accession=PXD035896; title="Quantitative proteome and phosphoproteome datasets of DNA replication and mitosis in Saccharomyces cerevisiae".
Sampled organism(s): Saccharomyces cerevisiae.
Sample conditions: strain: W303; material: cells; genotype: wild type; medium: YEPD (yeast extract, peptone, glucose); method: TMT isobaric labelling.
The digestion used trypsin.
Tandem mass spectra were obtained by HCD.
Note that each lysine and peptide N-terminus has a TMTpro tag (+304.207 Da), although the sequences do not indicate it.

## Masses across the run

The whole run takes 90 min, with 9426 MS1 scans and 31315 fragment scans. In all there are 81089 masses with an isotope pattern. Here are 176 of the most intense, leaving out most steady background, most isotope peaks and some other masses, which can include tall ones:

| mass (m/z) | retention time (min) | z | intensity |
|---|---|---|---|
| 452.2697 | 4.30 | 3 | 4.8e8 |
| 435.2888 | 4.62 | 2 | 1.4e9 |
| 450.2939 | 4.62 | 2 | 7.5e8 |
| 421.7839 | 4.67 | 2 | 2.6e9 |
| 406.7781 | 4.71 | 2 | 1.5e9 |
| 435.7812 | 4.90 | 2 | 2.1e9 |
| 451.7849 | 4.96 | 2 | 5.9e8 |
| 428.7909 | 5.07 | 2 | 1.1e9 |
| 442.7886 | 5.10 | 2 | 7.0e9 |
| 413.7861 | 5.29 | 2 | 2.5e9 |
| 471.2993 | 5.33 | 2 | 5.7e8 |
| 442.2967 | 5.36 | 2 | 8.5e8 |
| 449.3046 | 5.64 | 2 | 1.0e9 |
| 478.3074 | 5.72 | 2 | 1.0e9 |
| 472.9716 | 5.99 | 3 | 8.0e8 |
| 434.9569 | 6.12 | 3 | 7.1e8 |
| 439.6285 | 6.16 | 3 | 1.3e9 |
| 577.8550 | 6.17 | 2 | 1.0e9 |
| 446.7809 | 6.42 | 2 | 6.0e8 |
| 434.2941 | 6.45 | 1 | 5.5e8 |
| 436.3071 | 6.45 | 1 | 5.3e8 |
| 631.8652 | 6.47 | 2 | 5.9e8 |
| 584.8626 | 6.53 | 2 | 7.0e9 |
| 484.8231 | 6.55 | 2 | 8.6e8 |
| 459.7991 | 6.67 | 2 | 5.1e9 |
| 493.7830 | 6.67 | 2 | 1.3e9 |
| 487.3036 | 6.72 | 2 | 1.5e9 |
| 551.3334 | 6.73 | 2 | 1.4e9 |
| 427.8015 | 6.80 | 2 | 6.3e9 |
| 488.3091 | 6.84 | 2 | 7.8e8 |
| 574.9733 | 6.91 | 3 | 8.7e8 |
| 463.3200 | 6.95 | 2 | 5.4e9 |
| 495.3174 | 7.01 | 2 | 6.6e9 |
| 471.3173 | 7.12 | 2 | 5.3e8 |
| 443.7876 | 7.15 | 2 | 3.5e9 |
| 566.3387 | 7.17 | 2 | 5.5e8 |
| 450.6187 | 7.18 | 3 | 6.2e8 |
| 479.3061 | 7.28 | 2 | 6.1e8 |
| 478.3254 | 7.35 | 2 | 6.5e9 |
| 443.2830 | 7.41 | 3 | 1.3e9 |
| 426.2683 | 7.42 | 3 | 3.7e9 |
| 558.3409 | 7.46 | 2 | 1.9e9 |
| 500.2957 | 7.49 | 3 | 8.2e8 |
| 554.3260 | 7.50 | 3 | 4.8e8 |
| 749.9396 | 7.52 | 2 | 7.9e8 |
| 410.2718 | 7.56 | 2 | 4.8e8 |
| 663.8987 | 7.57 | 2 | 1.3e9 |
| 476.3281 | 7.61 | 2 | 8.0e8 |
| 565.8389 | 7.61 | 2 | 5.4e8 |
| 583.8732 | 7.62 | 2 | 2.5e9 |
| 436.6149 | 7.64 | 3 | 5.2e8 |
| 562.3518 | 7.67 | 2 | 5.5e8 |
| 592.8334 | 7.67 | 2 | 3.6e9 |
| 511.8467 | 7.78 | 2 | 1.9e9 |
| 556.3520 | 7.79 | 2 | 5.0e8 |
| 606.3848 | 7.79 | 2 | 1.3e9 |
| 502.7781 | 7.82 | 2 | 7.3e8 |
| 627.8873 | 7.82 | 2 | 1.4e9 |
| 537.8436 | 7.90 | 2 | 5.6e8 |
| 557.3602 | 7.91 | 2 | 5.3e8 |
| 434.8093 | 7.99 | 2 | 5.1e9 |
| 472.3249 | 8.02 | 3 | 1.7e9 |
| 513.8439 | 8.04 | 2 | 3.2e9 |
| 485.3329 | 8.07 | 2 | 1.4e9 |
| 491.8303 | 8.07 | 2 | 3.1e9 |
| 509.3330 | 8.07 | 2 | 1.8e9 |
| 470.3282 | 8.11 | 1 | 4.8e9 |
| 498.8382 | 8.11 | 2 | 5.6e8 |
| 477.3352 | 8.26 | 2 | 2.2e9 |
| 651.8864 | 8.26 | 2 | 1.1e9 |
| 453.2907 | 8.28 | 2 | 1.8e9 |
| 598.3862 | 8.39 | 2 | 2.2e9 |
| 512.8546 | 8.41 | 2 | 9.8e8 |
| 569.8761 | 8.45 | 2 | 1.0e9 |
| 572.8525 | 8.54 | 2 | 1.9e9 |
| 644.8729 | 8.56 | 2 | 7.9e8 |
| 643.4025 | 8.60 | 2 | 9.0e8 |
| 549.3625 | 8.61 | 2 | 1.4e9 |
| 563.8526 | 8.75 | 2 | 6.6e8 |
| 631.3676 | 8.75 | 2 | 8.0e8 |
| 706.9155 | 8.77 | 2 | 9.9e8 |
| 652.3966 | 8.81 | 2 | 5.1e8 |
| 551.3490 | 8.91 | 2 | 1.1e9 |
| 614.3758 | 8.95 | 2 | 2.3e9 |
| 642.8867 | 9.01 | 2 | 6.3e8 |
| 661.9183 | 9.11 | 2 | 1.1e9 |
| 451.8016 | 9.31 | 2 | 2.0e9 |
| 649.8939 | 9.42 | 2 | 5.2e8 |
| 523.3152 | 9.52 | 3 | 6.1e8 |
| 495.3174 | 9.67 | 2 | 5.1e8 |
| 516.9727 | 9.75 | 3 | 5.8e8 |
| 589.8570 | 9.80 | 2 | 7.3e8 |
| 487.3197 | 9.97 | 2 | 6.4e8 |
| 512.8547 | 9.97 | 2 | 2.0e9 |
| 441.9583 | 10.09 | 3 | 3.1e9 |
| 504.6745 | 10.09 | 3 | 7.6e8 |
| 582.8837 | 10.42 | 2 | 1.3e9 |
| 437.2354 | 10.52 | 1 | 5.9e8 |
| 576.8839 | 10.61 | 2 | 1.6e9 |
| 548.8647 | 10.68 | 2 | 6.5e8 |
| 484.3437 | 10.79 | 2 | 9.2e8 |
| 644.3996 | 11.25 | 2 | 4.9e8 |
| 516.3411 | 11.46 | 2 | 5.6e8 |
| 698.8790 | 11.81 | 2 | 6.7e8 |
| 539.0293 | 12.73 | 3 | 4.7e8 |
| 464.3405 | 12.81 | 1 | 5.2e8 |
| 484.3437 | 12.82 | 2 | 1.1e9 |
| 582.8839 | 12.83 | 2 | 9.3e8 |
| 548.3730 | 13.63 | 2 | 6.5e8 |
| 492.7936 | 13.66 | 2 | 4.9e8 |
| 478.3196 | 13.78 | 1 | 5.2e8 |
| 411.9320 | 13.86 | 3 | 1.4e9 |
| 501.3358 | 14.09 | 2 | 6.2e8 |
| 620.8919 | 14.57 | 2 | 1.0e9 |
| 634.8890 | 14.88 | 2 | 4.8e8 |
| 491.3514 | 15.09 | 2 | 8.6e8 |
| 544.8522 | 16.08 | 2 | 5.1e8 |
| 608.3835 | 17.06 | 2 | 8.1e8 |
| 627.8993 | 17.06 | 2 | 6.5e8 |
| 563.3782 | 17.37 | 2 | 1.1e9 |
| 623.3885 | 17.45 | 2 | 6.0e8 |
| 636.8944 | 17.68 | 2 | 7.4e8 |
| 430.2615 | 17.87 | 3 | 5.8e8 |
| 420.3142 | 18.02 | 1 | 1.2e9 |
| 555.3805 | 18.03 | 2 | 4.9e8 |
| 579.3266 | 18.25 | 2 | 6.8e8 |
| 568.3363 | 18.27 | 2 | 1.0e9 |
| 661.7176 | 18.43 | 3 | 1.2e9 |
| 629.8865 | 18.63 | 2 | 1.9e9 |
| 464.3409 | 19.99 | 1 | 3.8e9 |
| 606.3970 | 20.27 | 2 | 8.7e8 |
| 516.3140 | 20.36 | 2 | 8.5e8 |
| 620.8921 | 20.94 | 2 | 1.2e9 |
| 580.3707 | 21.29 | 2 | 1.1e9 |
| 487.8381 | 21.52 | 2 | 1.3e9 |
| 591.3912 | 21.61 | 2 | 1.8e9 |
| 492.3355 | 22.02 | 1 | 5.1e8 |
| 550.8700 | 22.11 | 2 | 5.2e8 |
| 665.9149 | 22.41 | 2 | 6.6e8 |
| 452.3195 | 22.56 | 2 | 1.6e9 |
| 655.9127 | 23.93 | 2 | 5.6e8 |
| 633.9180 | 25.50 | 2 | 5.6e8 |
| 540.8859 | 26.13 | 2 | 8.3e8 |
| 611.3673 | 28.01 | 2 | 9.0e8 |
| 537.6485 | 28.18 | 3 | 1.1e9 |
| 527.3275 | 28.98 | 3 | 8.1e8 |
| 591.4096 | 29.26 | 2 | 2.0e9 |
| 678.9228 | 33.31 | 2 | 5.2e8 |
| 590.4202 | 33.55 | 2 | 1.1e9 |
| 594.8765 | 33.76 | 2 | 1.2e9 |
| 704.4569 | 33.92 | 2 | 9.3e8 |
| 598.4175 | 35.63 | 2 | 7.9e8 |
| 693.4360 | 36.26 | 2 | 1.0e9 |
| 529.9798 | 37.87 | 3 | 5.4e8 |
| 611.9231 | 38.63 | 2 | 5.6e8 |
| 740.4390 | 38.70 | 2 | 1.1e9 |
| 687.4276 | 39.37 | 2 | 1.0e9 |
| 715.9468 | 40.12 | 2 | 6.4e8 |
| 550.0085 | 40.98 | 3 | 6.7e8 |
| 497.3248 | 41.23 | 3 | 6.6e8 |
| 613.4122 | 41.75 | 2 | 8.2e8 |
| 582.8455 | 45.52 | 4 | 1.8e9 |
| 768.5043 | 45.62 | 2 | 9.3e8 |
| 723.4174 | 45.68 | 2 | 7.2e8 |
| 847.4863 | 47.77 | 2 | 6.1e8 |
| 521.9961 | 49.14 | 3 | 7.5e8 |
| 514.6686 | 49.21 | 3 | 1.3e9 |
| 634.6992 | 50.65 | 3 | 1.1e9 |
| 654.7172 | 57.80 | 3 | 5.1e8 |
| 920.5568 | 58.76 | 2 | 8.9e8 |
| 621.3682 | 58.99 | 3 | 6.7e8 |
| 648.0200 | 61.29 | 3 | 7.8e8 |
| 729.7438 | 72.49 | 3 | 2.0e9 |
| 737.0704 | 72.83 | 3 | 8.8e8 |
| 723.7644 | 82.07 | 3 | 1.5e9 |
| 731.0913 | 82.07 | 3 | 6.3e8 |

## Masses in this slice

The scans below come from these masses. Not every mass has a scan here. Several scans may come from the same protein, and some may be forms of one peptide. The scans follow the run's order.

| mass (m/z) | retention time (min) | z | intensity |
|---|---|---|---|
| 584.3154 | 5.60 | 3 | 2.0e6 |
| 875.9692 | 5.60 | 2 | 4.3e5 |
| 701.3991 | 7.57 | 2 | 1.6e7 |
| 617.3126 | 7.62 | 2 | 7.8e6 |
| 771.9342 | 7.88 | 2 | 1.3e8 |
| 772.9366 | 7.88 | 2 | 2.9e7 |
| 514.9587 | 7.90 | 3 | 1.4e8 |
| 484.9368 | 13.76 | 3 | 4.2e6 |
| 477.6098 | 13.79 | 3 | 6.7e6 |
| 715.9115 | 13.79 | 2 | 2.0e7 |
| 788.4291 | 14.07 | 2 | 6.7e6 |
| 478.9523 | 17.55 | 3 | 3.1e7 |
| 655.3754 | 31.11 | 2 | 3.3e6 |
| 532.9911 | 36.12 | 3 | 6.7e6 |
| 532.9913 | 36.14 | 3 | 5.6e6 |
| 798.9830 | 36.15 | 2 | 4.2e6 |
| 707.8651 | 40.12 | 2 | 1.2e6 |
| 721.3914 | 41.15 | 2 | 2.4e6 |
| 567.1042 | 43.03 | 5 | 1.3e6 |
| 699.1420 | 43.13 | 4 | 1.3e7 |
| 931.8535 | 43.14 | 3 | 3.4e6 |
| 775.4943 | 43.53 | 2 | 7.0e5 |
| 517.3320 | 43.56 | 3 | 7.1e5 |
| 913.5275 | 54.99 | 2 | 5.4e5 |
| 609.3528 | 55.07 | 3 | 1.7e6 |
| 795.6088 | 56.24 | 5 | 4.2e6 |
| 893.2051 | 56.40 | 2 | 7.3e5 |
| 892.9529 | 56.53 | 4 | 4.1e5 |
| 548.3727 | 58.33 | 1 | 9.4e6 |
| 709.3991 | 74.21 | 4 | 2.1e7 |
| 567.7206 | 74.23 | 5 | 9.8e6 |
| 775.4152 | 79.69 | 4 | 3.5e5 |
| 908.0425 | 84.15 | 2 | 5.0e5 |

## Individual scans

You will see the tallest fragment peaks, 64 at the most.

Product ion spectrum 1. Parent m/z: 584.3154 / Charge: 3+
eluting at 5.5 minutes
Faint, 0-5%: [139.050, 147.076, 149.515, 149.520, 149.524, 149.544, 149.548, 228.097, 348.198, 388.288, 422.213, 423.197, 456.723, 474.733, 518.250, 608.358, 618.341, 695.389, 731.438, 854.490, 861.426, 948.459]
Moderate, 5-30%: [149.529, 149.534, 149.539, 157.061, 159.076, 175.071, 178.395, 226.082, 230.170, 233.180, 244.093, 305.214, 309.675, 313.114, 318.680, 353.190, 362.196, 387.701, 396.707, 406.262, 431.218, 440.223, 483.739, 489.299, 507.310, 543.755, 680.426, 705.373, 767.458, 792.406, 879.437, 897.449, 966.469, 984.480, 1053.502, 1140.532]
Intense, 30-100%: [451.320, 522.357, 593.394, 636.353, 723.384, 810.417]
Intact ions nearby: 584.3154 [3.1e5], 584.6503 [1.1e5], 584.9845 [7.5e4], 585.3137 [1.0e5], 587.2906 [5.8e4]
Marked peaks:
| m/z | ion |
|---|---|
| 147.076 | SS-CO internal |
| 157.061 | SS-H2O internal |
| 159.076 | SA internal |
| 175.071 | SS internal |
| 305.214 | cleaved tag |
| 406.262 | b1 |
| 451.320 | y1 |
| 489.299 | b2-H2O |
| 507.310 | b2 |
| 522.357 | y2 |
| 593.394 | y3 |
| 608.358 | a3 |
| 618.341 | b3-H2O |
| 636.353 | b3 |
| 680.426 | y4 |
| 695.389 | a4 |
| 705.373 | b4-H2O |
| 723.384 | b4 |
| 767.458 | y5 |
| 792.406 | b5-H2O |
| 810.417 | b5 |
| 854.490 | y6 |
| 879.437 | b6-H2O |
| 897.449 | b6 |
| 966.469 | b7-H2O |
| 984.480 | b7 |
| 1053.502 | b8-H2O |
| 1140.532 | b9-H2O |
Putative IDs:
1) TTESSSSSSAAK: high, 99%

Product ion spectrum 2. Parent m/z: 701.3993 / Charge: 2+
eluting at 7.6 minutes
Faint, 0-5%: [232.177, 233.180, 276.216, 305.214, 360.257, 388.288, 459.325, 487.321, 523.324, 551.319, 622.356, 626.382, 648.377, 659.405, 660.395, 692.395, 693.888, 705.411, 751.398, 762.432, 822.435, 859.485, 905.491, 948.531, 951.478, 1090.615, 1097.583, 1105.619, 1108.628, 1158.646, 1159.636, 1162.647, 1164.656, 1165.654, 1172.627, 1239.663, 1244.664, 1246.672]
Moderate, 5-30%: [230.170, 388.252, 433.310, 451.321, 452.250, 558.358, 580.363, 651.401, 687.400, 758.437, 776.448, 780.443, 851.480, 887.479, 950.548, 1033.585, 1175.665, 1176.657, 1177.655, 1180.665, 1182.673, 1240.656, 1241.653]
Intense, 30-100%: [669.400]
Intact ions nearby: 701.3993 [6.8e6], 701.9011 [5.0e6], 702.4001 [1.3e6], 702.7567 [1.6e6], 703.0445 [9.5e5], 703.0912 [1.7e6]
Marked peaks:
| m/z | ion |
|---|---|
| 305.214 | cleaved tag |
| 433.310 | y1-H2O |
| 451.321 | y1 |
| 452.250 | b1 |
| 487.321 | b2-CH4SO |
| 523.324 | a2 |
| 551.319 | b2 |
| 558.358 | b3-CH4SO |
| 580.363 | y2 |
| 622.356 | b3 |
| 651.401 | y3 |
| 669.400 | precursor-CH4SO²⁺ |
| 687.400 | b4-CH4SO |
| 692.395 | precursor-H2O²⁺ |
| 751.398 | b4 |
| 758.437 | b5-CH4SO |
| 762.432 | y4-H2O |
| 780.443 | y4 |
| 822.435 | b5 |
| 851.480 | y5 |
| 887.479 | b6-CH4SO |
| 950.548 | y6 |
| 951.478 | b6 |
Putative IDs:
1) M[+15.9949]VAEAEK: high, 99%

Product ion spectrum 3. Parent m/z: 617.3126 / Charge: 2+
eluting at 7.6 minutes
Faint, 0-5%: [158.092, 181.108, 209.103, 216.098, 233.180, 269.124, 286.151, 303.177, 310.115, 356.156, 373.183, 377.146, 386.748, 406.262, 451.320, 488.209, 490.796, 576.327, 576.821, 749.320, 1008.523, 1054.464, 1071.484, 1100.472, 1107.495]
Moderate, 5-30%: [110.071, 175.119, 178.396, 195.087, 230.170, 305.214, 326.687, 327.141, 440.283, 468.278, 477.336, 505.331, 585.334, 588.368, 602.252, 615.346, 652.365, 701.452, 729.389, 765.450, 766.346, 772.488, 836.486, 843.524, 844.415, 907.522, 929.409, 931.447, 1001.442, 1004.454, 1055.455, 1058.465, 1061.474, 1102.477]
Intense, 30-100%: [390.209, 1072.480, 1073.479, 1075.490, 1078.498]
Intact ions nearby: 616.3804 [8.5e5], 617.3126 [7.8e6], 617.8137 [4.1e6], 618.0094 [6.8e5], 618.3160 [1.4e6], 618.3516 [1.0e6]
Marked peaks:
| m/z | ion |
|---|---|
| 158.092 | y1-NH3 |
| 175.119 | y1 |
| 286.151 | y2-NH3 |
| 303.177 | y2 |
| 305.214 | cleaved tag |
| 373.183 | y3-NH3 |
| 377.146 | FND internal |
| 390.209 | y3 |
| 440.283 | a1 |
| 468.278 | b1 |
| 488.209 | y4-NH3 |
| 602.252 | y5-NH3 |
| 615.346 | b2 |
| 729.389 | b3 |
| 749.320 | y6-NH3 |
| 766.346 | y6 |
| 844.415 | b4 |
| 931.447 | b5 |
Putative IDs:
1) YFNDSQR: high, 99%

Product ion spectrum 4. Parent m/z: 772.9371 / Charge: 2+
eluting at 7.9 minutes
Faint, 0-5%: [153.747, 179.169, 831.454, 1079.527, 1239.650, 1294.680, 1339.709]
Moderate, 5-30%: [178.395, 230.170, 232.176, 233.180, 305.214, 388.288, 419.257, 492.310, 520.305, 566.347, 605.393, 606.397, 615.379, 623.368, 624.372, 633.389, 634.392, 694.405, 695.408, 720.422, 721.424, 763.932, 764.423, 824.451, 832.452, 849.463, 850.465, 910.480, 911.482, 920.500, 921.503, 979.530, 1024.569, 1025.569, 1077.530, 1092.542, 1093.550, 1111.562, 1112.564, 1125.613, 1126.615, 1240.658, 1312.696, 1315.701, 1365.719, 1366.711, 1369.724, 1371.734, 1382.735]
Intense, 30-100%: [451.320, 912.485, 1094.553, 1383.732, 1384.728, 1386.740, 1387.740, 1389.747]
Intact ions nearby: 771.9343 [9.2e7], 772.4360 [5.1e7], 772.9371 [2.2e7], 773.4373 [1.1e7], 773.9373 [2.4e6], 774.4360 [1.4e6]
Marked peaks:
| m/z | ion |
|---|---|
| 305.214 | cleaved tag |
| 419.257 | b1 |
| 451.320 | y1 |
| 492.310 | a2 |
| 520.305 | b2 |
| 566.347 | y2 |
| 605.393 | a3 |
| 606.397 | a3 isotope |
| 615.379 | b3-H2O |
| 623.368 | y3 |
| 624.372 | y3 isotope |
| 633.389 | b3 |
| 634.392 | b3 isotope |
| 694.405 | y4 |
| 695.408 | y4 isotope |
| 720.422 | b4 |
| 721.424 | b4 isotope |
| 831.454 | b5-H2O |
| 832.452 | b5-H2O isotope |
| 849.463 | b5 |
| 850.465 | b5 isotope |
| 910.480 | y6 |
| 911.482 | y6 isotope |
| 912.485 | y6 2nd isotope |
| 920.500 | b6 |
| 921.503 | b6 isotope |
| 1092.542 | b8 |
| 1093.550 | b8 isotope |
| 1094.553 | b8 2nd isotope |
Putative IDs:
1) NTISEAGDK at M+2: high, 99%

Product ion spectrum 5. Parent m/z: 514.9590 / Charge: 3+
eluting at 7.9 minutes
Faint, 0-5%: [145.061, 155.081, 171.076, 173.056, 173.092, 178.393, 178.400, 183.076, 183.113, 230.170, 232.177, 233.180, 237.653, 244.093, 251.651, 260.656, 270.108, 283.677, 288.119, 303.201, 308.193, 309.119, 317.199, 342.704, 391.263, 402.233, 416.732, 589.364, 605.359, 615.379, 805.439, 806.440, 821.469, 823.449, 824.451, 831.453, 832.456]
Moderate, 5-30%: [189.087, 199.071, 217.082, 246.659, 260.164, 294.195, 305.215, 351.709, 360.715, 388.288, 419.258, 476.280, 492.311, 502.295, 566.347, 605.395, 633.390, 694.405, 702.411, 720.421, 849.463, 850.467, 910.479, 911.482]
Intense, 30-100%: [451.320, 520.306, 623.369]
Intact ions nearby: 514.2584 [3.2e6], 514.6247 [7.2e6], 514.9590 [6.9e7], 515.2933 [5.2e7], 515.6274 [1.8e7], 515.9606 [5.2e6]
Marked peaks:
| m/z | ion |
|---|---|
| 145.061 | GD-CO internal |
| 173.056 | GD internal |
| 189.087 | SE-CO internal |
| 199.071 | SE-H2O internal |
| 217.082 | SE internal |
| 244.093 | AGD internal |
| 270.108 | SEA-H2O internal |
| 283.677 | y2²⁺ |
| 288.119 | SEA internal |
| 305.215 | cleaved tag |
| 391.263 | a1 |
| 419.258 | b1 |
| 451.320 | y1 |
| 492.311 | a2 |
| 502.295 | b2-H2O |
| 520.306 | b2 |
| 566.347 | y2 |
| 605.359 | y3-H2O |
| 605.395 | a3 |
| 615.379 | b3-H2O |
| 623.369 | y3 |
| 633.390 | b3 |
| 694.405 | y4 |
| 702.411 | b4-H2O |
| 720.421 | b4 |
| 805.439 | y5-H2O |
| 806.440 | y5-H2O isotope |
| 821.469 | a5 |
| 823.449 | y5 |
| 831.453 | b5-H2O |
| 849.463 | b5 |
| 910.479 | y6 |
Putative IDs:
1) NTISEAGDK: high, 99%

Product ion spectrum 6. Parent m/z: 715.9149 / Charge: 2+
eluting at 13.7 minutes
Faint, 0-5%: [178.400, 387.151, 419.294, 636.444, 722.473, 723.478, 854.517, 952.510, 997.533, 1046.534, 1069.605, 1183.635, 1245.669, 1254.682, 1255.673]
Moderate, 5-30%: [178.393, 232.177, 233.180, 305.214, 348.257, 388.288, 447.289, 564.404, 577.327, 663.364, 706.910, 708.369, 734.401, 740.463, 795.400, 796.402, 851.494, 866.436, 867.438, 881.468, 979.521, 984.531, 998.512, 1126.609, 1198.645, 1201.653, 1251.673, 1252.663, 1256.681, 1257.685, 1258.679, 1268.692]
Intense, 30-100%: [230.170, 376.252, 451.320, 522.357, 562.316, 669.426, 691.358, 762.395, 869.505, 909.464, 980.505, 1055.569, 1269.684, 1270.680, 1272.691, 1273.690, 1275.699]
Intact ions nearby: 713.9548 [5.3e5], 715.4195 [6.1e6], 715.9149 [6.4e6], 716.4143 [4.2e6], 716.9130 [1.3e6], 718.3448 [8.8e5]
Marked peaks:
| m/z | ion |
|---|---|
| 305.214 | cleaved tag |
| 348.257 | a1 |
| 376.252 | b1 |
| 387.151 | ADEA internal |
| 419.294 | a2 |
| 447.289 | b2 |
| 451.320 | y1 |
| 522.357 | y2 |
| 562.316 | b3 |
| 663.364 | a4 |
| 669.426 | y3 |
| 691.358 | b4 |
| 706.910 | precursor-H2O²⁺ |
| 734.401 | a5 |
| 740.463 | y4 |
| 762.395 | b5 |
| 851.494 | y5-H2O |
| 869.505 | y5 |
| 881.468 | a6 |
| 909.464 | b6 |
| 952.510 | a7 |
| 980.505 | b7 |
| 984.531 | y6 |
| 1055.569 | y7 |
Putative IDs:
1) AADEAFAK: fairly high, 90%

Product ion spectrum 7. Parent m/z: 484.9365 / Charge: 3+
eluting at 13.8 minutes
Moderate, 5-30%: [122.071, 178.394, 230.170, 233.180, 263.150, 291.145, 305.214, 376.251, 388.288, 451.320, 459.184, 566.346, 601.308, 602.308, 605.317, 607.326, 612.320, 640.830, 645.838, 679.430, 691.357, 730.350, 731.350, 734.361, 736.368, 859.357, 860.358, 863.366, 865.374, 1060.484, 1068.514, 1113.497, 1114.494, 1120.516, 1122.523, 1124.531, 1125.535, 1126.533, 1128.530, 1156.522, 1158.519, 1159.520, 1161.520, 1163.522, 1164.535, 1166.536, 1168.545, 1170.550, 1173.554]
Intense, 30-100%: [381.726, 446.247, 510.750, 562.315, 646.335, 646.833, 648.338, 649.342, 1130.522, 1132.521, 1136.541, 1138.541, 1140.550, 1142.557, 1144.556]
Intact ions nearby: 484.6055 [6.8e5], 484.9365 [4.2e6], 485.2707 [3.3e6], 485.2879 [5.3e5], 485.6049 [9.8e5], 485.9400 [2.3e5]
Marked peaks: no assignments
Putative IDs: not identified

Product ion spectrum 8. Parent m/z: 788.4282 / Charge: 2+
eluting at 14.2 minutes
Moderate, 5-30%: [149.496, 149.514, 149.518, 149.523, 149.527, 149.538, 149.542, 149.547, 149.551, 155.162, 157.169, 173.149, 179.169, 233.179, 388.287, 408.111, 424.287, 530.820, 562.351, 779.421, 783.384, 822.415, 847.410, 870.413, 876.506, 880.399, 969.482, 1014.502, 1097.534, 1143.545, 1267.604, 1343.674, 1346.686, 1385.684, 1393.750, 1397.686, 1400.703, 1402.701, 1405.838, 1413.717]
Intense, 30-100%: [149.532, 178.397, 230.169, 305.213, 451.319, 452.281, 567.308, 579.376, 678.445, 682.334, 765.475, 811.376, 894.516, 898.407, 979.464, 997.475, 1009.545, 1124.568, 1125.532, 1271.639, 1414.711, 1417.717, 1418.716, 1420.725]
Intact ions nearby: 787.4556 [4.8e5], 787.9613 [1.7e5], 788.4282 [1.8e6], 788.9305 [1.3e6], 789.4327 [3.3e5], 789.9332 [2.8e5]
Marked peaks:
| m/z | ion |
|---|---|
| 305.213 | cleaved tag |
| 424.287 | a1 |
| 451.319 | y1 |
| 452.281 | b1 |
| 562.351 | y2-NH3 |
| 567.308 | b2 |
| 579.376 | y2 |
| 678.445 | y3 |
| 682.334 | b3 |
| 765.475 | y4 |
| 779.421 | precursor-H2O²⁺ |
| 783.384 | a4 |
| 811.376 | b4 |
| 870.413 | a5 |
| 876.506 | y5-H2O |
| 880.399 | b5-H2O |
| 894.516 | y5 |
| 898.407 | b5 |
| 969.482 | a6 |
| 979.464 | b6-H2O |
| 997.475 | b6 |
| 1009.545 | y6 |
| 1097.534 | a7 |
| 1124.568 | y7 |
| 1125.532 | b7 |
Putative IDs:
1) FDDESVQK: high, 99%

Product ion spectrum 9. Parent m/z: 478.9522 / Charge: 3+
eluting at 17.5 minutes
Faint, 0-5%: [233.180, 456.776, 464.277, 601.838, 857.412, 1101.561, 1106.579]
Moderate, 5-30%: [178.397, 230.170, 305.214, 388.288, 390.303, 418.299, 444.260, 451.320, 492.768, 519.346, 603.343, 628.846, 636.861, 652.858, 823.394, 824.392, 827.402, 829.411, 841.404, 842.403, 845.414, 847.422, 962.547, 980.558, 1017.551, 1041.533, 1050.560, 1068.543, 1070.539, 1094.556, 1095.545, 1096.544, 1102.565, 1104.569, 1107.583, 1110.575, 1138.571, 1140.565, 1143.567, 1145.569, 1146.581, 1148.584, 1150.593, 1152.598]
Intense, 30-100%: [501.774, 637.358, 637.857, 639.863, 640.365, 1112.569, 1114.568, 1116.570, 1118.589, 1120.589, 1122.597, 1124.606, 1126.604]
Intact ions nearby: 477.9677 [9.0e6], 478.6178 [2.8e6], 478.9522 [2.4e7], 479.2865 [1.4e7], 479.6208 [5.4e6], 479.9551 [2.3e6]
Marked peaks: no assignments
Putative IDs: no reliable match

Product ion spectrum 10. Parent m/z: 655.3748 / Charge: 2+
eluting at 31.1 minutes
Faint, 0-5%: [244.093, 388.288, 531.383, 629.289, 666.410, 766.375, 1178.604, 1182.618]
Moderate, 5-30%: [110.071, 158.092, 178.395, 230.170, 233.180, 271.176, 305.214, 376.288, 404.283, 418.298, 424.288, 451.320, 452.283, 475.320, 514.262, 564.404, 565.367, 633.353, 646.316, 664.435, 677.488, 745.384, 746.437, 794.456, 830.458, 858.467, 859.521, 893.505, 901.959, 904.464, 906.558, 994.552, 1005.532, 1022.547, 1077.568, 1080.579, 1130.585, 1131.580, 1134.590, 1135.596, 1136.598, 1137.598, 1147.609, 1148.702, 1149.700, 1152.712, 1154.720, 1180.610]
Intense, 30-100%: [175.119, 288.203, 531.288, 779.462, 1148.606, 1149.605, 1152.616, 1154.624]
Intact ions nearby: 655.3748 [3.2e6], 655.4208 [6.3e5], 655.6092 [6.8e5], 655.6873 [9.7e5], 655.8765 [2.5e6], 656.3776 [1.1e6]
Marked peaks:
| m/z | ion |
|---|---|
| 158.092 | y1-NH3 |
| 175.119 | y1 |
| 271.176 | y2-NH3 |
| 288.203 | y2 |
| 305.214 | cleaved tag |
| 424.288 | a1 |
| 452.283 | b1 |
| 514.262 | y4-NH3 |
| 531.288 | y4 |
| 565.367 | b2 |
| 629.289 | y5-NH3 |
| 646.316 | y5 |
| 664.435 | b3 |
| 745.384 | y6 |
| 779.462 | b4 |
| 858.467 | y7 |
| 893.505 | b5 |
| 994.552 | a6 |
| 1022.547 | b6 |
Putative IDs:
1) FIVDNELR: high, 99%

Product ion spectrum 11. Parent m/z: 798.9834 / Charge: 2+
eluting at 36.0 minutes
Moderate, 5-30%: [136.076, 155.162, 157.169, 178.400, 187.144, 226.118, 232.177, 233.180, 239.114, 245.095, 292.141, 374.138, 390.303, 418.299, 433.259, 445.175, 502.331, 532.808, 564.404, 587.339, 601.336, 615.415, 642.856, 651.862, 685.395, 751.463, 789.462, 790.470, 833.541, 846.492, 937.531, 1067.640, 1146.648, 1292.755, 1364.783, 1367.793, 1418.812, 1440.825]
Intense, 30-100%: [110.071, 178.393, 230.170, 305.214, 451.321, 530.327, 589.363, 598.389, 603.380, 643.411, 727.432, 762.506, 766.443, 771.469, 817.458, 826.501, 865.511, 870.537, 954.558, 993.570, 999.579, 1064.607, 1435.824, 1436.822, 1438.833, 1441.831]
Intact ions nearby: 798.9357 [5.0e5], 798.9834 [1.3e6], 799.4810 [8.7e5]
Marked peaks:
| m/z | ion |
|---|---|
| 305.214 | cleaved tag |
| 451.321 | y1 |
| 502.331 | a2 |
| 530.327 | b2 |
| 598.389 | y2 |
| 615.415 | a3 |
| 643.411 | b3 |
| 727.432 | y3 |
| 771.469 | b4 |
| 790.470 | precursor-NH3²⁺ |
| 826.501 | y4 |
| 870.537 | b5 |
| 937.531 | y5-NH3 |
| 954.558 | y5 |
| 999.579 | b6 |
| 1067.640 | y6 |
| 1146.648 | b7 |
Putative IDs:
1) PQIQVEFK: high, 99%

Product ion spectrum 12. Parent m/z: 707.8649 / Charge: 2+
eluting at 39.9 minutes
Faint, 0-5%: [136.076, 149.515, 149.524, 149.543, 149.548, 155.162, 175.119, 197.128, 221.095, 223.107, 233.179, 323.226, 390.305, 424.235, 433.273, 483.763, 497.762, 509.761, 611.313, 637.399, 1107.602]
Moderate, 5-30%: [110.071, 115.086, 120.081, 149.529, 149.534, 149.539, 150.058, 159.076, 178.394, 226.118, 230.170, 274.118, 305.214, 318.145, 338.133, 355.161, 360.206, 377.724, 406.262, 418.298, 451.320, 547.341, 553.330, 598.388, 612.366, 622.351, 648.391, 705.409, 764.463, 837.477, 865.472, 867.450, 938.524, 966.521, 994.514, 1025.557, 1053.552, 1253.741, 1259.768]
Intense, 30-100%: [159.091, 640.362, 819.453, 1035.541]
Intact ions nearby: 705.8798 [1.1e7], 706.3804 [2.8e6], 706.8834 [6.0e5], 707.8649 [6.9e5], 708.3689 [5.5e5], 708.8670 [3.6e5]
Marked peaks:
| m/z | ion |
|---|---|
| 120.081 | imm(F) |
| 150.058 | y1 |
| 221.095 | y2 |
| 305.214 | cleaved tag |
| 355.161 | PQE internal |
| 406.262 | b1 |
| 553.330 | b2 |
| 612.366 | a3 |
| 622.351 | b3-H2O |
| 640.362 | b3 |
| 837.477 | a5 |
| 865.472 | b5 |
| 966.521 | a6 |
| 994.514 | b6 |
| 1107.602 | b7 |
Putative IDs:
1) TFSPQEISAM: high, 99%

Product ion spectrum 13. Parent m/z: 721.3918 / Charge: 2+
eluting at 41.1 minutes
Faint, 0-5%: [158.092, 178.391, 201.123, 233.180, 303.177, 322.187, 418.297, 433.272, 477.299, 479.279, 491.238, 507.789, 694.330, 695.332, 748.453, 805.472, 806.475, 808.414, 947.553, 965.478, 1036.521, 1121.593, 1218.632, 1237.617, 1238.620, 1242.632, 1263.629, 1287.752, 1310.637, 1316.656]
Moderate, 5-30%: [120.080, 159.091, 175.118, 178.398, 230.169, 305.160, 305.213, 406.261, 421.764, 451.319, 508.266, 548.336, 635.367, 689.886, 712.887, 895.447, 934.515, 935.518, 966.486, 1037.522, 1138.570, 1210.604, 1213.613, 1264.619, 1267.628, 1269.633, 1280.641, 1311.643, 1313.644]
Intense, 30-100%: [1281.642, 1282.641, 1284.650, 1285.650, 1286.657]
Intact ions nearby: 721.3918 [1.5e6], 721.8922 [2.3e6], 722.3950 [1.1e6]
Marked peaks:
| m/z | ion |
|---|---|
| 120.080 | imm(F) |
| 158.092 | y1-NH3 |
| 159.091 | imm(W) |
| 175.118 | y1 |
| 305.160 | y2-NH3 |
| 305.213 | cleaved tag |
| 322.187 | y2 |
| 406.261 | b1 |
| 477.299 | b2 |
| 491.238 | y3-NH3 |
| 508.266 | y3 |
| 548.336 | b3 |
| 635.367 | b4 |
| 694.330 | y5 |
| 748.453 | b5 |
| 805.472 | b6 |
| 934.515 | b7 |
| 965.478 | y8 |
| 1036.521 | y9 |
Putative IDs:
1) TAASIGEWFR: high, 99%

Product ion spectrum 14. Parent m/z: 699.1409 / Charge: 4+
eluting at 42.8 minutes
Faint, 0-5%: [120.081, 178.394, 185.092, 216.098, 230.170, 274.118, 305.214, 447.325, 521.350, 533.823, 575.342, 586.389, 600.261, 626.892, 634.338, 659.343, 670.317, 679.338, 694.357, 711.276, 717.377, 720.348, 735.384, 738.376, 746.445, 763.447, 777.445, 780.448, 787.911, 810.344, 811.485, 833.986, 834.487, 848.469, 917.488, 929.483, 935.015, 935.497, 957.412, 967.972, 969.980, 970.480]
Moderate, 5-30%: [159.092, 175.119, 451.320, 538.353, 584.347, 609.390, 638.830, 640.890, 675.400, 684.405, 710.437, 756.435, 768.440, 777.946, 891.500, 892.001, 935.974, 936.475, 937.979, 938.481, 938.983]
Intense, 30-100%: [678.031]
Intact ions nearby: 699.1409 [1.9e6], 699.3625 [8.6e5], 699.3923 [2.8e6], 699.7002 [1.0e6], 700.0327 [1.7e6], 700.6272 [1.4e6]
Marked peaks:
| m/z | ion |
|---|---|
| 159.092 | imm(W) |
| 305.214 | cleaved tag |
| 451.320 | y1 |
| 533.823 | b4²⁺ |
| 538.353 | y2 |
| 575.342 | b5-H2O²⁺ |
| 584.347 | b5²⁺ |
| 609.390 | y3 |
| 640.890 | b6²⁺ |
| 675.400 | b7-H2O²⁺ |
| 684.405 | b7²⁺ |
| 710.437 | y4 |
| 768.440 | b8-H2O²⁺ |
| 777.445 | b8²⁺ |
| 777.946 | b8²⁺ isotope |
| 811.485 | y5 |
| 833.986 | b9²⁺ |
| 834.487 | b9²⁺ isotope |
| 891.500 | b10²⁺ |
| 892.001 | b10²⁺ isotope |
| 935.015 | b11²⁺ |
Putative IDs:
1) KAEETISWLDSNTTASK: high, 99%

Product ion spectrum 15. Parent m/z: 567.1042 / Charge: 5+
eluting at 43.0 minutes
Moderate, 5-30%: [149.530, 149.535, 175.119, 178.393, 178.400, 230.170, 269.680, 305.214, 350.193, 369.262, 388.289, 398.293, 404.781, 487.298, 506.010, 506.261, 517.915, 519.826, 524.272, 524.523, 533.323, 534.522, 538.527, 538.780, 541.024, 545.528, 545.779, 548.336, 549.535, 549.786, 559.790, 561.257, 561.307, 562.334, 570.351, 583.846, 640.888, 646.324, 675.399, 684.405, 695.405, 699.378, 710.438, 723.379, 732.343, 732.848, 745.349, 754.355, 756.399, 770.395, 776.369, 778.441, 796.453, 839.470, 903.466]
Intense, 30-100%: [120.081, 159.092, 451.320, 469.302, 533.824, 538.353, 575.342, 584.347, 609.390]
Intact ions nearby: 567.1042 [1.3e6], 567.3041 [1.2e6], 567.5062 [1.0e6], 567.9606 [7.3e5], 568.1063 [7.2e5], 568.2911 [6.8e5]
Against scan 14, this peptide measures about 37.95 Da heavier. Recurring here: that scan's b4²⁺, b5²⁺, b6²⁺, b7²⁺, y1, y2, y3 and y4.
Marked peaks:
| m/z | ion |
|---|---|
| 159.092 | imm(W) |
| 269.680 | y2²⁺ |
| 305.214 | cleaved tag |
| 369.262 | b1²⁺ |
| 404.781 | b2²⁺ |
| 451.320 | y1 |
| 469.302 | b3²⁺ |
| 533.824 | b4²⁺ |
| 538.353 | y2 |
| 575.342 | b5-H2O²⁺ |
| 584.347 | b5²⁺ |
| 609.390 | y3 |
| 640.888 | b6²⁺ |
| 675.399 | b7-H2O²⁺ |
| 684.405 | b7²⁺ |
| 710.438 | y4 |
| 732.848 | y10²⁺ |
| 776.369 | y11²⁺ |
Putative IDs:
1) KAEETISWLDSNTTASK plus a calcium ion in place of two protons (+37.947 Da), site not determined: fairly high, 90%

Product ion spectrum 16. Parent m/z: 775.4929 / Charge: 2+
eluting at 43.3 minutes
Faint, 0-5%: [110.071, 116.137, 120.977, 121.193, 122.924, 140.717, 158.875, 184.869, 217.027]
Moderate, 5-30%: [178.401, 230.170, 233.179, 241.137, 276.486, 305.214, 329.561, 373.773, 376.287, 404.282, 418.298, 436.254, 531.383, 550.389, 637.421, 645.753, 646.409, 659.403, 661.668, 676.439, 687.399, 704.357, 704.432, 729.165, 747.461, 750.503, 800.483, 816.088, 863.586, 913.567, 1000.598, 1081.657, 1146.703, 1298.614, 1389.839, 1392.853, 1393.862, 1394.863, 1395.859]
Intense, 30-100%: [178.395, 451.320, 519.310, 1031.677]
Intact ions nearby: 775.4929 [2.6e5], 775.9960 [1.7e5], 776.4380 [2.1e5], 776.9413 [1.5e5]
Marked peaks:
| m/z | ion |
|---|---|
| 305.214 | cleaved tag |
| 376.287 | a1 |
| 404.282 | b1 |
| 451.320 | y1 |
| 519.310 | b2 |
| 550.389 | y2 |
| 637.421 | y3 |
| 659.403 | a4 |
| 687.399 | b4 |
| 750.503 | y4 |
| 800.483 | b5 |
| 863.586 | y5 |
| 913.567 | b6 |
| 1000.598 | b7 |
| 1031.677 | y7 |
| 1081.657 | b8-H2O |
| 1146.703 | y8 |
Putative IDs:
1) VDPAILSVK: high, 99%

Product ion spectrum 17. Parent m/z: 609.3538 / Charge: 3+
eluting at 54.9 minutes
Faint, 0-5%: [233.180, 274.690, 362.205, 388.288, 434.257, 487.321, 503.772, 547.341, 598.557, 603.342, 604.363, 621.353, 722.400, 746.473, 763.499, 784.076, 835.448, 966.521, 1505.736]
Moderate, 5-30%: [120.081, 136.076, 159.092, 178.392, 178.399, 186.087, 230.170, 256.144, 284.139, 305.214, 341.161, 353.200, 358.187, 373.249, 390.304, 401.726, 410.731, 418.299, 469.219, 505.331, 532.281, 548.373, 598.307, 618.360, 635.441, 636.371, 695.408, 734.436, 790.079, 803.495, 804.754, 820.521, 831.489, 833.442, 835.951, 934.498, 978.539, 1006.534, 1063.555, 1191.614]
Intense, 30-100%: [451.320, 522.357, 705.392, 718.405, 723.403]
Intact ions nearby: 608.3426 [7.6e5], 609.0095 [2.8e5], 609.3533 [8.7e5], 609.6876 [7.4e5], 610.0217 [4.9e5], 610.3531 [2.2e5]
Marked peaks:
| m/z | ion |
|---|---|
| 159.092 | imm(W) |
| 186.087 | GQ internal |
| 256.144 | PW-CO internal |
| 284.139 | PW internal |
| 305.214 | cleaved tag |
| 341.161 | PWG internal |
| 390.304 | a1 |
| 418.299 | b1 |
| 451.320 | y1 |
| 469.219 | PWGQ internal |
| 487.321 | b2-H2O |
| 505.331 | b2 |
| 522.357 | y2 |
| 618.360 | b3-H2O |
| 635.441 | y3 |
| 636.371 | b3 |
| 695.408 | a4 |
| 705.392 | b4-H2O |
| 723.403 | b4 |
| 746.473 | y4-NH3 |
| 763.499 | y4 |
| 803.495 | y5-NH3 |
| 820.521 | y5 |
| 978.539 | a6 |
| 1006.534 | b6 |
| 1063.555 | b7 |
| 1191.614 | b8 |
Putative IDs:
1) LSMSPWGQLAK: high, 99%

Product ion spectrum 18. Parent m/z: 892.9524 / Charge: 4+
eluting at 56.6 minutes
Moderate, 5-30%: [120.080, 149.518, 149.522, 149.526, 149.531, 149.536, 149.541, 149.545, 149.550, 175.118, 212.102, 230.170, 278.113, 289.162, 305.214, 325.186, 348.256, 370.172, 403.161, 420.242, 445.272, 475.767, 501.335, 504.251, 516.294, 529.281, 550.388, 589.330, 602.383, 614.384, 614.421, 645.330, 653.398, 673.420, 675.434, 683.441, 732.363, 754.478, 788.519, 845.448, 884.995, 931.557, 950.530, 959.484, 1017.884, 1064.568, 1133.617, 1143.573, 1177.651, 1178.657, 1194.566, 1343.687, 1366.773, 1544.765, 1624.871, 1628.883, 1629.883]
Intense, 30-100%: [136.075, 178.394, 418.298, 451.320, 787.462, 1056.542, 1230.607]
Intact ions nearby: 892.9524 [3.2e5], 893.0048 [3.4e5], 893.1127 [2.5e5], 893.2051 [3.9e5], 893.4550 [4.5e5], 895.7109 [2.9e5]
Marked peaks:
| m/z | ion |
|---|---|
| 120.080 | imm(F) |
| 136.075 | imm(Y) |
| 175.118 | y1 |
| 212.102 | PN internal |
| 278.113 | NY internal |
| 289.162 | y2 |
| 305.214 | cleaved tag |
| 325.186 | PNL internal |
| 370.172 | PSAN internal |
| 418.298 | b1 |
| 602.383 | b3 |
| 645.330 | y5 |
| 673.420 | b4 |
| 732.363 | y6 |
| 787.462 | b5 |
| 845.448 | y7 |
| 950.530 | b6 |
| 959.484 | y8 |
| 1056.542 | y9 |
| 1064.568 | b7 |
| 1143.573 | y10 |
| 1177.651 | b8 |
| 1178.657 | b8 isotope |
| 1230.607 | y11 |
| 1343.687 | y12 |
| 1544.765 | y14 |
Putative IDs:
1) IPSANYNISNQQSGFVNSISSPNLSNLENR: high, 99%

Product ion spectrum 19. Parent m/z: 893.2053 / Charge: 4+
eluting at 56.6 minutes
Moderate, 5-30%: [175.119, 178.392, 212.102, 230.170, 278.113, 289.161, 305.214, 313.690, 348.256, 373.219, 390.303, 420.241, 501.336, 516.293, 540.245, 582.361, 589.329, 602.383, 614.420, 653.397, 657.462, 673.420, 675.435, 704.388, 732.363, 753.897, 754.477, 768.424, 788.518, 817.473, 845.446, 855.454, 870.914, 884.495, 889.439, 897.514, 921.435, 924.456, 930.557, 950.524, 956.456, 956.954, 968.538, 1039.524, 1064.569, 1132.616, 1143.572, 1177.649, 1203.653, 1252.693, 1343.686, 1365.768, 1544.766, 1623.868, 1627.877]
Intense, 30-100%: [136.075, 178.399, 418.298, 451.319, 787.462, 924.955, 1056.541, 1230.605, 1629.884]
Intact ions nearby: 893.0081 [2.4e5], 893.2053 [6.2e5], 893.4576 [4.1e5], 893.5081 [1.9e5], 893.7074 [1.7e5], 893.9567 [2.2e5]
Marked peaks:
| m/z | ion |
|---|---|
| 136.075 | imm(Y) |
| 175.119 | y1 |
| 212.102 | PN internal |
| 278.113 | NY internal |
| 289.161 | y2 |
| 305.214 | cleaved tag |
| 390.303 | a1 |
| 418.298 | b1 |
| 602.383 | b3 |
| 673.420 | b4 |
| 732.363 | y6 |
| 787.462 | b5 |
| 845.446 | y7 |
| 924.456 | y17²⁺ |
| 924.955 | y17²⁺ isotope |
| 950.524 | b6 |
| 1039.524 | y9-NH3 |
| 1056.541 | y9 |
| 1064.569 | b7 |
| 1143.572 | y10 |
| 1177.649 | b8 |
| 1230.605 | y11 |
| 1343.686 | y12 |
| 1544.766 | y14 |
Putative IDs:
1) IPSANYNISNQQSGFVNSISSPNLSNLENR at M+1: high, 99%

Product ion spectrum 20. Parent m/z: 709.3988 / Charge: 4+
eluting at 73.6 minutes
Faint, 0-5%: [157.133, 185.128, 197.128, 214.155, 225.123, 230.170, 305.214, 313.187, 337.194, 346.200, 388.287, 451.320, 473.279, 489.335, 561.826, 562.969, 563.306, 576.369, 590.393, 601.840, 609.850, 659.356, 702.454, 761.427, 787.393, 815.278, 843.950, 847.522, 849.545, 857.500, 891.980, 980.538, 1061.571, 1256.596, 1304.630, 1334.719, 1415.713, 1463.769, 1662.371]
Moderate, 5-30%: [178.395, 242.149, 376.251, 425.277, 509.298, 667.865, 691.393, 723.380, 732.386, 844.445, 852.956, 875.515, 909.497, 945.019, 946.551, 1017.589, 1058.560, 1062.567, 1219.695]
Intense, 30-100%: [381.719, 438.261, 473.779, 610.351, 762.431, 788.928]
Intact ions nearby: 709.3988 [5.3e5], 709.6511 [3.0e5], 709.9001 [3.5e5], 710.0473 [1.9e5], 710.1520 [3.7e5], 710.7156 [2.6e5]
Marked peaks:
| m/z | ion |
|---|---|
| 157.133 | AL-CO internal |
| 185.128 | AL internal |
| 214.155 | LQ-CO internal |
| 242.149 | LQ internal |
| 305.214 | cleaved tag |
| 313.187 | ALQ internal |
| 376.251 | b1 |
| 425.277 | y4²⁺ |
| 451.320 | y1 |
| 489.335 | b2 |
| 509.298 | y6-H2O²⁺ |
| 561.826 | y7²⁺ |
| 576.369 | b3 |
| 590.393 | y2-NH3 |
| 601.840 | y8-NH3²⁺ |
| 610.351 | y8²⁺ |
| 659.356 | y9-NH3²⁺ |
| 667.865 | y9²⁺ |
| 691.393 | b4 |
| 723.380 | y10-H2O²⁺ |
| 732.386 | y10²⁺ |
| 762.431 | b5 |
| 788.928 | y11²⁺ |
| 843.950 | y12-H2O²⁺ |
| 844.445 | y12-NH3²⁺ |
| 847.522 | a6 |
| 849.545 | y4 |
| 852.956 | y12²⁺ |
| 857.500 | b6-H2O |
| 875.515 | b6 |
| 909.497 | y13²⁺ |
| 945.019 | y14²⁺ |
| 946.551 | b7 |
| 980.538 | y15²⁺ |
| 1017.589 | b8 |
| 1219.695 | y8 |
| 1334.719 | y9 |
| 1463.769 | y10 |
Putative IDs:
1) ALSDALAALQIEDPSADELRK: high, 99%

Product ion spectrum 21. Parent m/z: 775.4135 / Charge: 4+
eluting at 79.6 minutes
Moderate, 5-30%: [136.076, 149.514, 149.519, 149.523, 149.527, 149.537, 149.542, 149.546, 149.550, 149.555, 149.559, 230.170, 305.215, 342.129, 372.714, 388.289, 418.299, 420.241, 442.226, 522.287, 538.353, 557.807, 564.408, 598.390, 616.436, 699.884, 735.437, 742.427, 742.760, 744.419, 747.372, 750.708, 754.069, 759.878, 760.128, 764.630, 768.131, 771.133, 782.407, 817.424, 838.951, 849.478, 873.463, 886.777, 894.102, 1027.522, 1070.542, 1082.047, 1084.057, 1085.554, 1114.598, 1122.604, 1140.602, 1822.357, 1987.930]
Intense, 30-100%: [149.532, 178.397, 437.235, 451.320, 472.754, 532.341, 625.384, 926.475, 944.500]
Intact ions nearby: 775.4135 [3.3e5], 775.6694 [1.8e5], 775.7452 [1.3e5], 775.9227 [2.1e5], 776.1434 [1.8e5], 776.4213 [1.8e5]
Marked peaks:
| m/z | ion |
|---|---|
| 136.076 | imm(Y) |
| 305.215 | cleaved tag |
| 342.129 | PDE internal |
| 418.299 | b1 |
| 451.320 | y1 |
| 532.341 | b2 |
| 538.353 | y2 |
| 625.384 | y3 |
| 744.419 | b4 |
| 838.951 | y14-NH3²⁺ |
| 873.463 | b5 |
| 926.475 | y6 |
| 944.500 | b6 |
| 1027.522 | y7 |
| 1114.598 | b8 |
| 1122.604 | y8-H2O |
| 1140.602 | y8 |
Putative IDs:
1) INPDEAVAYGAAVQAAILTGDESSK: fairly high, 90%

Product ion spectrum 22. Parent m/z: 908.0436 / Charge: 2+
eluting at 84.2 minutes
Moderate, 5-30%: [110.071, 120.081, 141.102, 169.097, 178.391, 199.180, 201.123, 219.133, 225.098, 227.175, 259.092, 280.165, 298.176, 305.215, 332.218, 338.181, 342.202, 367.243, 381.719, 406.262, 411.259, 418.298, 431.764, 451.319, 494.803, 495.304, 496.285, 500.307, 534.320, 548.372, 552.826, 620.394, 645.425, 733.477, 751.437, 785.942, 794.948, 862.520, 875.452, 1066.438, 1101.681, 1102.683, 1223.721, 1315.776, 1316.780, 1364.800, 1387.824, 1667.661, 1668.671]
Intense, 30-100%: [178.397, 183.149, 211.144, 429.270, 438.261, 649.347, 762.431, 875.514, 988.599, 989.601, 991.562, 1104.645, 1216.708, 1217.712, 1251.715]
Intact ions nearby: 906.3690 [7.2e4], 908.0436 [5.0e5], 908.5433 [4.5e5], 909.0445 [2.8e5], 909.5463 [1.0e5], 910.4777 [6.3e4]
Marked peaks:
| m/z | ion |
|---|---|
| 201.123 | y2-H2O |
| 219.133 | y2 |
| 280.165 | PLS-H2O internal |
| 298.176 | PLS internal |
| 305.215 | cleaved tag |
| 332.218 | y3 |
| 342.202 | DLL internal |
| 406.262 | b1 |
| 411.259 | y4-H2O |
| 429.270 | y4 |
| 500.307 | y5 |
| 534.320 | b2 |
| 649.347 | b3 |
| 762.431 | b4 |
| 875.514 | b5 |
| 988.599 | b6 |
| 989.601 | b6 isotope |
| 1101.681 | b7 |
| 1102.683 | b7 isotope |
| 1216.708 | b8 |
| 1217.712 | b8 isotope |
| 1315.776 | b9 |
Putative IDs:
1) TQDLLLLDVAPLSL: high, 99%

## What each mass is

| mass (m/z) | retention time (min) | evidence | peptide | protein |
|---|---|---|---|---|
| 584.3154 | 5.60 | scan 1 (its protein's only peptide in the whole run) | TTESSSSSSAAK | IST2 (rests on one peptide) |
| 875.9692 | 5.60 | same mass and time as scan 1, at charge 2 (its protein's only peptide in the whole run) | TTESSSSSSAAK | IST2 (rests on one peptide) |
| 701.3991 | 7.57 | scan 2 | M[+15.9949]VAEAEK | SSA1 (or a close relative) |
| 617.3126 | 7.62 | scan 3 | YFNDSQR | SSA1 (or a close relative) |
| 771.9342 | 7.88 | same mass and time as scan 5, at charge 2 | NTISEAGDK | SSA1 (or a close relative) |
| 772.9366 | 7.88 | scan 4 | NTISEAGDK at M+2 | SSA1 (or a close relative) |
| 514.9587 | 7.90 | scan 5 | NTISEAGDK | SSA1 (or a close relative) |
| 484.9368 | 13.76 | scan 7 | not assigned | - |
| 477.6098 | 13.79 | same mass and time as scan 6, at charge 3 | AADEAFAK | SSB1 (or a close relative) |
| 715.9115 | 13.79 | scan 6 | AADEAFAK | SSB1 (or a close relative) |
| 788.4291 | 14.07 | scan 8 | FDDESVQK | SSB1 (or a close relative) |
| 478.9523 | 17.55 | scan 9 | not assigned | - |
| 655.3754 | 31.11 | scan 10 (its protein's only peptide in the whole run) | FIVDNELR | SIP2 (or a close relative) (rests on one peptide) |
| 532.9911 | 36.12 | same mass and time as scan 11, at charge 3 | PQIQVEFK | SSA1 (or a close relative) |
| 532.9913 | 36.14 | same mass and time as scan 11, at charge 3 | PQIQVEFK | SSA1 (or a close relative) |
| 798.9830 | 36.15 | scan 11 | PQIQVEFK | SSA1 (or a close relative) |
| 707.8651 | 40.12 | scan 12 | TFSPQEISAM | SSB1 (or a close relative) |
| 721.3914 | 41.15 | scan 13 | TAASIGEWFR | ATP1 |
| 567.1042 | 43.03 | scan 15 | KAEETISWLDSNTTASK with a calcium ion in place of two protons (+37.947 Da) (unlocalised) | SSA1 |
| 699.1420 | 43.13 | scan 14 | KAEETISWLDSNTTASK | SSA1 |
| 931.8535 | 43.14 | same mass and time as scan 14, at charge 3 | KAEETISWLDSNTTASK | SSA1 |
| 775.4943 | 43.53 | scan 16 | VDPAILSVK | RML2 |
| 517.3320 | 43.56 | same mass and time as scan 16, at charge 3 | VDPAILSVK | RML2 |
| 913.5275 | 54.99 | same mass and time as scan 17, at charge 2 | LSMSPWGQLAK | RML2 |
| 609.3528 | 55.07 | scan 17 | LSMSPWGQLAK | RML2 |
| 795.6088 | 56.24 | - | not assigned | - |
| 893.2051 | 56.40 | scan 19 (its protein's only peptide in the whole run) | IPSANYNISNQQSGFVNSISSPNLSNLENR at M+1 | PAM1 (rests on one peptide) |
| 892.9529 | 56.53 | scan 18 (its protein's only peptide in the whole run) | IPSANYNISNQQSGFVNSISSPNLSNLENR | PAM1 (rests on one peptide) |
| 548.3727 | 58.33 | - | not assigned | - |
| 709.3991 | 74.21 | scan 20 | ALSDALAALQIEDPSADELRK | SSB1 (or a close relative) |
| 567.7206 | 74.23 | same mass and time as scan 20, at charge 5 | ALSDALAALQIEDPSADELRK | SSB1 (or a close relative) |
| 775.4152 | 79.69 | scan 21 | INPDEAVAYGAAVQAAILTGDESSK | SSA1 (or a close relative) |
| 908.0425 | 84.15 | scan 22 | TQDLLLLDVAPLSL | SSA1 (or a close relative) |

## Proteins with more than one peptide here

- Scans 2, 3, 4, 5, 11, 14, 15, 21 and 22: 7 peptides of Heat shock protein SSA1 (SSA1, P10591). These scans cover residues 99-106, 147-153, 360-398, 515-521, 548-556 and 568-584 of its 642 residues. 6 of the peptides could also come from a close relative.
- Scans 6, 8, 12 and 20: 4 peptides of Ribosome-associated molecular chaperone SSB1 (SSB1, P11484). These scans cover residues 80-87, 115-124, 531-538 and 577-597 of its 613 residues. Each could also come from a close relative.
- Scans 16 and 17: 2 peptides of Large ribosomal subunit protein uL2m (RML2, P32611). These scans cover residues 225-233 and 357-367 of its 393 residues.